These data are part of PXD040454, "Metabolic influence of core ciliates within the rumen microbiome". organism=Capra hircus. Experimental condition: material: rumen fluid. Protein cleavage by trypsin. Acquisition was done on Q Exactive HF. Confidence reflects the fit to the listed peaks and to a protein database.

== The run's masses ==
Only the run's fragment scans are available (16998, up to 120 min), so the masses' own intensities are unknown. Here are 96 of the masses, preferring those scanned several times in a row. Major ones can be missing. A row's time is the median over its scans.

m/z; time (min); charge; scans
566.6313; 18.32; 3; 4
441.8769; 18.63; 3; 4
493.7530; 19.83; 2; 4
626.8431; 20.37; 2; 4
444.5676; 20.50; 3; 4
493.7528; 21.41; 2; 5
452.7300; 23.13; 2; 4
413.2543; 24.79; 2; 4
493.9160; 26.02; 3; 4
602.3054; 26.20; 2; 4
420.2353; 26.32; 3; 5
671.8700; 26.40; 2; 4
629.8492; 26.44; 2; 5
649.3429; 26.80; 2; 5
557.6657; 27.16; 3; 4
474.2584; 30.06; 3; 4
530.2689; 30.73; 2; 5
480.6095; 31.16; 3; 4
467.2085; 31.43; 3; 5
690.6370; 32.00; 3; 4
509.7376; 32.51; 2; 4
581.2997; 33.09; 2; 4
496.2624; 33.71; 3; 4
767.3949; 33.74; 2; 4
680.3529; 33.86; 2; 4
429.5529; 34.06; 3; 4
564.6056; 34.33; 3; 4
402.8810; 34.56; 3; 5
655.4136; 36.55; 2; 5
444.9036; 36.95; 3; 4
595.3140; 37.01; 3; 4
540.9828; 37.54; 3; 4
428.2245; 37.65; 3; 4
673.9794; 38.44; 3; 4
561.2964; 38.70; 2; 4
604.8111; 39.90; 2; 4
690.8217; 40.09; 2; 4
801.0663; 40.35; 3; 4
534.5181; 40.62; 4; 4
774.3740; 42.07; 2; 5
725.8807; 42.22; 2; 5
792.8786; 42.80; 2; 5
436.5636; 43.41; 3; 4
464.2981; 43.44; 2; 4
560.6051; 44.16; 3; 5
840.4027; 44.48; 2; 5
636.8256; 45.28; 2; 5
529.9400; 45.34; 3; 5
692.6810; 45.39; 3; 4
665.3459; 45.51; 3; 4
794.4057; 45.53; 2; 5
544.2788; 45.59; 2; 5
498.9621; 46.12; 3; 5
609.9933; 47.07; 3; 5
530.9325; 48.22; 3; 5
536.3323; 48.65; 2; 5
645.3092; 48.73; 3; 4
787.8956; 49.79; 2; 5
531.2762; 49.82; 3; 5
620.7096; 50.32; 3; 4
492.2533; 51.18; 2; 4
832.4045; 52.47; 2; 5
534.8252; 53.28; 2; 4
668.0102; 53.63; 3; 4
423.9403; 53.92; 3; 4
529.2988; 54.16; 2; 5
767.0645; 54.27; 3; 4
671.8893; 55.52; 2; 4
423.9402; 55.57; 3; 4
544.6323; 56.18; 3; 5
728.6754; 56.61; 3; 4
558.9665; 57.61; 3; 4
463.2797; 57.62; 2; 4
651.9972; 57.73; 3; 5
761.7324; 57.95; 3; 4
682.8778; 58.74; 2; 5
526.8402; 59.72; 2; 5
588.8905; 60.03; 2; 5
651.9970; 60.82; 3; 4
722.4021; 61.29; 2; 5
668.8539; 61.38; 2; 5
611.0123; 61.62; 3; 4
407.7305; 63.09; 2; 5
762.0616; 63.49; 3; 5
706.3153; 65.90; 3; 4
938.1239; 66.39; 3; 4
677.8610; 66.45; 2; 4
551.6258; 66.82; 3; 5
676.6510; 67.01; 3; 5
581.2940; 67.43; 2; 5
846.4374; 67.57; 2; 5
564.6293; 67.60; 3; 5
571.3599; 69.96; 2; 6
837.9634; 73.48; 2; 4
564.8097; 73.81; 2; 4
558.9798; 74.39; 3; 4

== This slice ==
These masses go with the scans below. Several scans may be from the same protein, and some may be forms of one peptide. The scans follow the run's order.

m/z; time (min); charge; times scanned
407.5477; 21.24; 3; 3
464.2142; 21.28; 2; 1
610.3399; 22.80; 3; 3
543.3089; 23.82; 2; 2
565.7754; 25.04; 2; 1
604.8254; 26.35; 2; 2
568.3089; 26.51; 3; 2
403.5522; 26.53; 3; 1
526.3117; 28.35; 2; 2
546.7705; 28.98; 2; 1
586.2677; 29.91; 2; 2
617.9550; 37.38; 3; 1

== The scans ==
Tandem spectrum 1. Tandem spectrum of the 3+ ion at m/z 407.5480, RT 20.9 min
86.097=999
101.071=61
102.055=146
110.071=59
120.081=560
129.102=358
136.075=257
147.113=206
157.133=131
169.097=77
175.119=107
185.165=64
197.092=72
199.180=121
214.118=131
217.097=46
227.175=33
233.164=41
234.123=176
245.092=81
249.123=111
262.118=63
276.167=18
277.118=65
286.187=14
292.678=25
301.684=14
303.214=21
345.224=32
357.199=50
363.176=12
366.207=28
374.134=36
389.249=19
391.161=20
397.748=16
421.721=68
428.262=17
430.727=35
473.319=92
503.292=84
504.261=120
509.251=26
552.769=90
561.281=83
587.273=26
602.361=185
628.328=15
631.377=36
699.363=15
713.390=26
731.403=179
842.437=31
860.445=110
Sequence: VNFEEEGLRK (0.99)
What each peak is:
86.097 → Imm-L/I
120.081 → Imm-F
129.102 → y1-H2O+
147.113 → y1+
602.361 → y5+
731.403 → y6+
234.123 → internal NF-CO
102.055 → Imm-E
214.118 → b2+
504.261 → y8++
249.123 → internal FE-CO
860.445 → y7+
473.319 → y4+
552.769 → y9-NH3++
561.281 → y9++
197.092 → b2-NH3+
421.721 → y7-H2O++
277.118 → internal FE
262.118 → internal NF
357.199 → y6-H2O++
430.727 → y7++
842.437 → y7-H2O+
366.207 → y6++
713.390 → y6-H2O+
292.678 → y5-H2O++
303.214 → y2+
391.161 → internal NFE
301.684 → y5++
286.187 → y2-NH3+

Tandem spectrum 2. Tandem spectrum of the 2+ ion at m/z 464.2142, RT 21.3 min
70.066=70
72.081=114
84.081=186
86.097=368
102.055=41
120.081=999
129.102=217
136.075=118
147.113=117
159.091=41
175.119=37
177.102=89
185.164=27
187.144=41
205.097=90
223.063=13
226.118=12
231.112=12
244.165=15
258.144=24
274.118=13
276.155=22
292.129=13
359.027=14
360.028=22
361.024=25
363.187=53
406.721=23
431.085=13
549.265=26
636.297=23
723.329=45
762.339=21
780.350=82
Sequence: FGSSWSEK (0.99)
What each peak is:
120.081 → Imm-F
129.102 → y1-H2O+
84.081 → Imm-K-NH3
147.113 → y1+
205.097 → b2+
177.102 → a2+
780.350 → y7+
363.187 → y3+
723.329 → y6+
159.091 → Imm-W
102.055 → Imm-E
549.265 → y4+
258.144 → y2-H2O+
636.297 → y5+
276.155 → y2+
762.339 → y7-H2O+
274.118 → b3-H2O+
292.129 → b3+

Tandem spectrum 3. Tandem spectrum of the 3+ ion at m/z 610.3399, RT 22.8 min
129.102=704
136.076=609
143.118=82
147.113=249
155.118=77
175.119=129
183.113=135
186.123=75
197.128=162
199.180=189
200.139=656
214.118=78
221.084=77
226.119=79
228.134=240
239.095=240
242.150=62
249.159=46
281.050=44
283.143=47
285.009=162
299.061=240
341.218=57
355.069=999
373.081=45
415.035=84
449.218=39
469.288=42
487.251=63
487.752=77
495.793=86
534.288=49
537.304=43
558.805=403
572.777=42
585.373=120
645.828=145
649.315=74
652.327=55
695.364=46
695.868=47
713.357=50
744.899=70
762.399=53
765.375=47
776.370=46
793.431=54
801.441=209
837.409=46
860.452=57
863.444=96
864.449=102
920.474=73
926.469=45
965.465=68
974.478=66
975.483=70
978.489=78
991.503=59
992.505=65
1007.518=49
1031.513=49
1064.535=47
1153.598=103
Sequence: NILVVHNINVDEHGKK (0.99)
What each peak is:
129.102 → y1-H2O+
200.139 → a2+
147.113 → y1+
228.134 → b2+
801.441 → y14++
645.828 → y11++
1153.598 → y10+
744.899 → y13++
341.218 → b3+
713.357 → y6+
695.868 → y12++ iso1
695.364 → y12++
926.469 → y8+
469.288 → y4+

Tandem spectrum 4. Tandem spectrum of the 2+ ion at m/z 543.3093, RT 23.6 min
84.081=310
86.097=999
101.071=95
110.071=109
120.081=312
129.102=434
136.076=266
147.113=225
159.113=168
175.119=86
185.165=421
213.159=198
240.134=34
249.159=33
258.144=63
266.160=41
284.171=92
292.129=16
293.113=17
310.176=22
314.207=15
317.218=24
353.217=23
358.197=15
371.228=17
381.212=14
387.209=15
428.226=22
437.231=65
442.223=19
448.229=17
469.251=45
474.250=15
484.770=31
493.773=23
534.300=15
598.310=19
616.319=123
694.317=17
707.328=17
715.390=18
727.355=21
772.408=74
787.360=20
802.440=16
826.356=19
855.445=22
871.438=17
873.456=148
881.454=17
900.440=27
Sequence: VLTGVFGQHK (0.99)
What each peak is:
86.097 → Imm-L/I
129.102 → y1-H2O+
185.165 → a2+
120.081 → Imm-F
84.081 → Imm-K-NH3
147.113 → y1+
213.159 → b2+
873.456 → y8+
616.319 → y5+
110.071 → Imm-H
101.071 → Imm-Q
284.171 → y2+
772.408 → y7+
437.231 → y8++
258.144 → internal TGV
469.251 → y4+
266.160 → y2-H2O+
240.134 → internal TGV-H2O
484.770 → y9-H2O++
493.773 → y9++
353.217 → b4-H2O+
855.445 → y8-H2O+
428.226 → y8-H2O++
715.390 → y6+
371.228 → b4+
802.440 → b8+
534.300 → precursor-H2O++
314.207 → b3+
358.197 → y6++

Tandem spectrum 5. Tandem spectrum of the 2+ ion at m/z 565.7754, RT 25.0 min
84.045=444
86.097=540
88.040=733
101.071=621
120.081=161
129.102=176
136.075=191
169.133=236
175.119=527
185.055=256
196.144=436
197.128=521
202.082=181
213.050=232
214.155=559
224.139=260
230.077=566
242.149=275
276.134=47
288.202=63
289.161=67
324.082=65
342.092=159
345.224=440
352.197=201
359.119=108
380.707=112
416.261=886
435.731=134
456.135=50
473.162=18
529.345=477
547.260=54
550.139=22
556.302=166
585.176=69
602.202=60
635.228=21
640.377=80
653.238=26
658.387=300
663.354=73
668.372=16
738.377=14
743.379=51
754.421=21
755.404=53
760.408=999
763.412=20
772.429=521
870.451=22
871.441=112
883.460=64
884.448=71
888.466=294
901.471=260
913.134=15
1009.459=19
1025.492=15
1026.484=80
Sequence: DNENEIAGIR (0.99)
What each peak is:
416.261 → y4+
88.040 → a1+
230.077 → b2+
86.097 → Imm-L/I
175.119 → y1+
772.429 → y7+
529.345 → y5+
84.045 → Imm-E-H2O
345.224 → y3+
658.387 → y6+
242.149 → internal IAG
901.471 → y8+
213.050 → b2-NH3+
202.082 → a2+
342.092 → b3-NH3+
359.119 → b3+
640.377 → y6-H2O+
884.448 → y8-NH3+
585.176 → b5-NH3+
883.460 → y8-H2O+
288.202 → y2+
602.202 → b5+
755.404 → y7-NH3+
456.135 → b4-NH3+
754.421 → y7-H2O+
473.162 → b4+

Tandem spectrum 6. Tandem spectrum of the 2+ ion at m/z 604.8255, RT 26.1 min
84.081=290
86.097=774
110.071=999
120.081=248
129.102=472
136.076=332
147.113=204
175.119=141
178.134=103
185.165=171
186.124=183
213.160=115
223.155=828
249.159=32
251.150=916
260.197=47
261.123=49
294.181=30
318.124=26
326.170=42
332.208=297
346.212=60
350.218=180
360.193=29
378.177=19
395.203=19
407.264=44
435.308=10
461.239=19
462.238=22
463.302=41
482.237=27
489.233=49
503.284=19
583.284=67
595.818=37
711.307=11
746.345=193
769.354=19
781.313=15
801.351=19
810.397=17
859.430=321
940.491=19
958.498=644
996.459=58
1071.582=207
Sequence: HLVIYTSYGR (0.99)
What each peak is:
110.071 → Imm-H
251.150 → b2+
223.155 → a2+
86.097 → Imm-L/I
958.498 → y8+
136.076 → Imm-Y
859.430 → y7+
332.208 → b3-H2O+
1071.582 → y9+
746.345 → y6+
350.218 → b3+
185.165 → internal LV-CO
175.119 → y1+
213.160 → internal LV
583.284 → y5+
463.302 → b4+
595.818 → precursor-H2O++
482.237 → y4+
378.177 → y3-NH3+
395.203 → y3+
940.491 → y8-H2O+
435.308 → a4+

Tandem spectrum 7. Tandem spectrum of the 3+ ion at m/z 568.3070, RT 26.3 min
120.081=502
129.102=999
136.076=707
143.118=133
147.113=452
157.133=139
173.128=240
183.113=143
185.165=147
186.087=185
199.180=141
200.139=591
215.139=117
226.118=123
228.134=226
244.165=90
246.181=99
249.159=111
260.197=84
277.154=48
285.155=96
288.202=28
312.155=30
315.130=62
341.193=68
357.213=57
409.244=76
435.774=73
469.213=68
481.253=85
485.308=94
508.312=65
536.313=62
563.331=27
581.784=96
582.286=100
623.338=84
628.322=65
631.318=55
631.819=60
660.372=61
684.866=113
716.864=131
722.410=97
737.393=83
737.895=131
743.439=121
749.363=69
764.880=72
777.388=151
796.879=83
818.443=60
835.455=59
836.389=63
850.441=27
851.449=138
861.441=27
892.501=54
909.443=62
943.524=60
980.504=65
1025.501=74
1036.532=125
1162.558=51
Sequence: NILVVHNINVDEHGK as its M+2 isotope (0.65); or none of these (0.35)
What each peak is:
129.102 → y1-H2O+
200.139 → a2+
147.113 → y1+
228.134 → b2+
737.895 → y13++ iso1
582.286 → y10++ iso1
581.784 → y10++
737.393 → y13++
1025.501 → y9+
341.193 → y3+
631.819 → y11++ iso1
631.318 → y11++
1162.558 → y10+

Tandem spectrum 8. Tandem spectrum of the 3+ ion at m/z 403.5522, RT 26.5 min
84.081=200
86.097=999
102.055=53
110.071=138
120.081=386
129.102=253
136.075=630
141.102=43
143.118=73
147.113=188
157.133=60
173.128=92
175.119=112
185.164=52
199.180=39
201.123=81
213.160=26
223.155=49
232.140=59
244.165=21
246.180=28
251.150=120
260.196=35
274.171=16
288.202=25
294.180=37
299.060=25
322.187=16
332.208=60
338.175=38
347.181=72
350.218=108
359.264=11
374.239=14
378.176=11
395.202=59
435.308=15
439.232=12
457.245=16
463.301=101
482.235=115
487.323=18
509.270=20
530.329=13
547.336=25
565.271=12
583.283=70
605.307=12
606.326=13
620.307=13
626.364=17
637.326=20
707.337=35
The same neutral mass as scan 6, in a different charge state and at about the same time. The peaks in common include that scan's b2+, b3+, b4+, y1+, y3+, y4+ and y5+.
Sequence: HLVIYTSYGR (0.99)
What each peak is:
86.097 → Imm-L/I
136.075 → Imm-Y
110.071 → Imm-H
251.150 → b2+
482.235 → y4+
175.119 → y1+
350.218 → b3+
463.301 → b4+
583.283 → y5+
332.208 → b3-H2O+
395.202 → y3+
232.140 → y2+
185.164 → internal LV-CO
223.155 → a2+
213.160 → internal LV
626.364 → b5+
435.308 → a4+
565.271 → y5-H2O+
378.176 → y3-NH3+

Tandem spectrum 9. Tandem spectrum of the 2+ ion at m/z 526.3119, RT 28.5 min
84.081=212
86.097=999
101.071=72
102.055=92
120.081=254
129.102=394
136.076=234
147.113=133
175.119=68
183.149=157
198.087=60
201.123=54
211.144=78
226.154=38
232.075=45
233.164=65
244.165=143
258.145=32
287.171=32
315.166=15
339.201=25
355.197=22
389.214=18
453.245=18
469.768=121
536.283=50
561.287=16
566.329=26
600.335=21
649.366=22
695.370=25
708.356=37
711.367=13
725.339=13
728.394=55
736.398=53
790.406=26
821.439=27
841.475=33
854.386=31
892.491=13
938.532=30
Sequence: no confident match

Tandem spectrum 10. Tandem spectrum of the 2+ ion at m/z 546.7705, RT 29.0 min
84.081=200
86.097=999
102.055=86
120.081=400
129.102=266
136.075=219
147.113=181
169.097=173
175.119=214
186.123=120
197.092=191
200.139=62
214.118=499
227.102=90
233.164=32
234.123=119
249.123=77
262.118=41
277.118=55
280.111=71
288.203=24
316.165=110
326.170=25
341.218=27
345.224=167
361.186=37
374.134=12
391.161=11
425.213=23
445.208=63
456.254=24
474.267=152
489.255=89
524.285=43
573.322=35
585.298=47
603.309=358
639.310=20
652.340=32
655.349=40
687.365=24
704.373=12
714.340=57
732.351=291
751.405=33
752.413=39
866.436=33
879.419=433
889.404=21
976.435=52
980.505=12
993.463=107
Compared with scan 1, this peptide measures about 128.10 Da lighter. Recurring here: scan 1's b2+. Moved by the same mass: that scan's y2+ to 175.119 (y1+ here), y4+ to 345.224 (y3+ here), y5+ to 474.267 (y4+ here), y6+ to 603.309 (y5+ here), y7+ to 732.351 (y6+ here).
Sequence: VNFEEEGLR (0.99)
What each peak is:
86.097 → Imm-L/I
214.118 → b2+
879.419 → y7+
120.081 → Imm-F
603.309 → y5+
732.351 → y6+
175.119 → y1+
197.092 → b2-NH3+
345.224 → y3+
474.267 → y4+
186.123 → a2+
234.123 → internal NF-CO
993.463 → y8+
102.055 → Imm-E
249.123 → internal FE-CO
714.340 → y6-H2O+
277.118 → internal FE
976.435 → y8-NH3+
585.298 → y5-H2O+
262.118 → internal NF
361.186 → b3+
288.203 → y2+
456.254 → y4-H2O+
391.161 → internal NFE

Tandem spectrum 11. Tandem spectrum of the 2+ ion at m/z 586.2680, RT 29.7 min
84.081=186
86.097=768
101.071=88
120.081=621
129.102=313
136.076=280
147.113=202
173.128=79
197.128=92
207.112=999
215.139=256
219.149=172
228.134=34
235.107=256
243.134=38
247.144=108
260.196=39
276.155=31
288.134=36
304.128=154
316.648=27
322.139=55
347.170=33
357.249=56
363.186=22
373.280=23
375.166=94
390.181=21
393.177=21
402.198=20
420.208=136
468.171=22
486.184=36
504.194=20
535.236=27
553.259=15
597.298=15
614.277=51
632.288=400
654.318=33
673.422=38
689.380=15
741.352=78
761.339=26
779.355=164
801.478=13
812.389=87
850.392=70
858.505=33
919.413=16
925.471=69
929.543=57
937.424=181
Sequence: SFSAFPDGSEK (0.99)
What each peak is:
207.112 → a2+
120.081 → Imm-F
632.288 → y6+
129.102 → y1-H2O+
235.107 → b2+
147.113 → y1+
84.081 → Imm-K-NH3
937.424 → y9+
779.355 → y7+
304.128 → b3-H2O+
420.208 → y4+
375.166 → b4-H2O+
850.392 → y8+
322.139 → b3+
614.277 → y6-H2O+
486.184 → internal PDGSE
276.155 → y2+
535.236 → y5+
316.648 → y6++
761.339 → y7-H2O+
363.186 → y3+
390.181 → y7++
393.177 → b4+
402.198 → y4-H2O+
919.413 → y9-H2O+

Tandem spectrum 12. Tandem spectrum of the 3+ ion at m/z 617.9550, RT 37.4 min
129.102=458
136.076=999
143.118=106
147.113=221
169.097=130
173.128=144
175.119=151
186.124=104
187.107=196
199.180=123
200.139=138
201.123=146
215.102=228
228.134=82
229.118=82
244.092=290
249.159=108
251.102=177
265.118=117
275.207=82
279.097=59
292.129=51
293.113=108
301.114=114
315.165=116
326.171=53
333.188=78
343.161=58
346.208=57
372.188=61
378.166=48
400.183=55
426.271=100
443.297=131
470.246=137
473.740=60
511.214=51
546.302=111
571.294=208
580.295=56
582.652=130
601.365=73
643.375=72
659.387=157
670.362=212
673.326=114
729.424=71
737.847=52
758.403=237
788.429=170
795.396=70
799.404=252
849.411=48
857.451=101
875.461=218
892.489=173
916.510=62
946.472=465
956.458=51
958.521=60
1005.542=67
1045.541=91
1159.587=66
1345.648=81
Sequence: VDYEGENVFEVTHASR (0.99)
What each peak is:
136.076 → Imm-Y
946.472 → y8+
799.404 → y7+
215.102 → b2+
670.362 → y6+
571.294 → y5+
187.107 → a2+
175.119 → y1+
470.246 → y4+
301.114 → internal GEN
673.326 → y12++
1045.541 → y9+
1345.648 → y12+
333.188 → y3+
1159.587 → y10+
473.740 → y8++
343.161 → internal ENV
580.295 → y10++
400.183 → internal GENV
737.847 → y13++
378.166 → b3+

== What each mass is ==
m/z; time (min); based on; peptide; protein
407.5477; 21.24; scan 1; VNFEEEGLRK; Lipocalin/cytosolic fatty-acid binding domain-containing protein (A0A8C2RSW1)
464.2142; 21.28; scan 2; FGSSWSEK; Jacalin-type lectin domain-containing protein (A0A452FG04)
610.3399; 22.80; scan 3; NILVVHNINVDEHGKK; Lipocalin/cytosolic fatty-acid binding domain-containing protein (A0A8C2RSW1)
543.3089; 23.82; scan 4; VLTGVFGQHK; Jacalin-type lectin domain-containing protein (A0A452FG04)
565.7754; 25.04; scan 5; DNENEIAGIR; Jacalin-type lectin domain-containing protein (A0A452FG04)
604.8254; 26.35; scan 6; HLVIYTSYGR; Jacalin-type lectin domain-containing protein (A0A452FG04)
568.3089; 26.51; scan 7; NILVVHNINVDEHGK as its M+2 isotope (uncertain); Lipocalin/cytosolic fatty-acid binding domain-containing protein (A0A8C2RSW1), if the peptide is right
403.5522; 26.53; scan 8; HLVIYTSYGR; Jacalin-type lectin domain-containing protein (A0A452FG04)
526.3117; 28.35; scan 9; not assigned; -
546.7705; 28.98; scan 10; VNFEEEGLR; Lipocalin/cytosolic fatty-acid binding domain-containing protein (A0A8C2RSW1)
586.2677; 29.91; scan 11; SFSAFPDGSEK; Jacalin-type lectin domain-containing protein (A0A452FG04)
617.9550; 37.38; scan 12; VDYEGENVFEVTHASR; Lipocalin/cytosolic fatty-acid binding domain-containing protein (A0A8C2RSW1)

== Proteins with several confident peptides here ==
- Scans 1, 3, 10 and 12: 4 peptides of Lipocalin/cytosolic fatty-acid binding domain-containing protein (A0A8C2RSW1). These scans cover residues 81-112 and 122-131 of its 170 residues. Scan 7 may belong here too.
- Scans 2, 4, 5, 6, 8 and 11: 5 peptides of Jacalin-type lectin domain-containing protein (LOC102189536, A0A452FG04). These scans cover residues 136-145, 161-168, 200-209 and 220-240 of its 268 residues.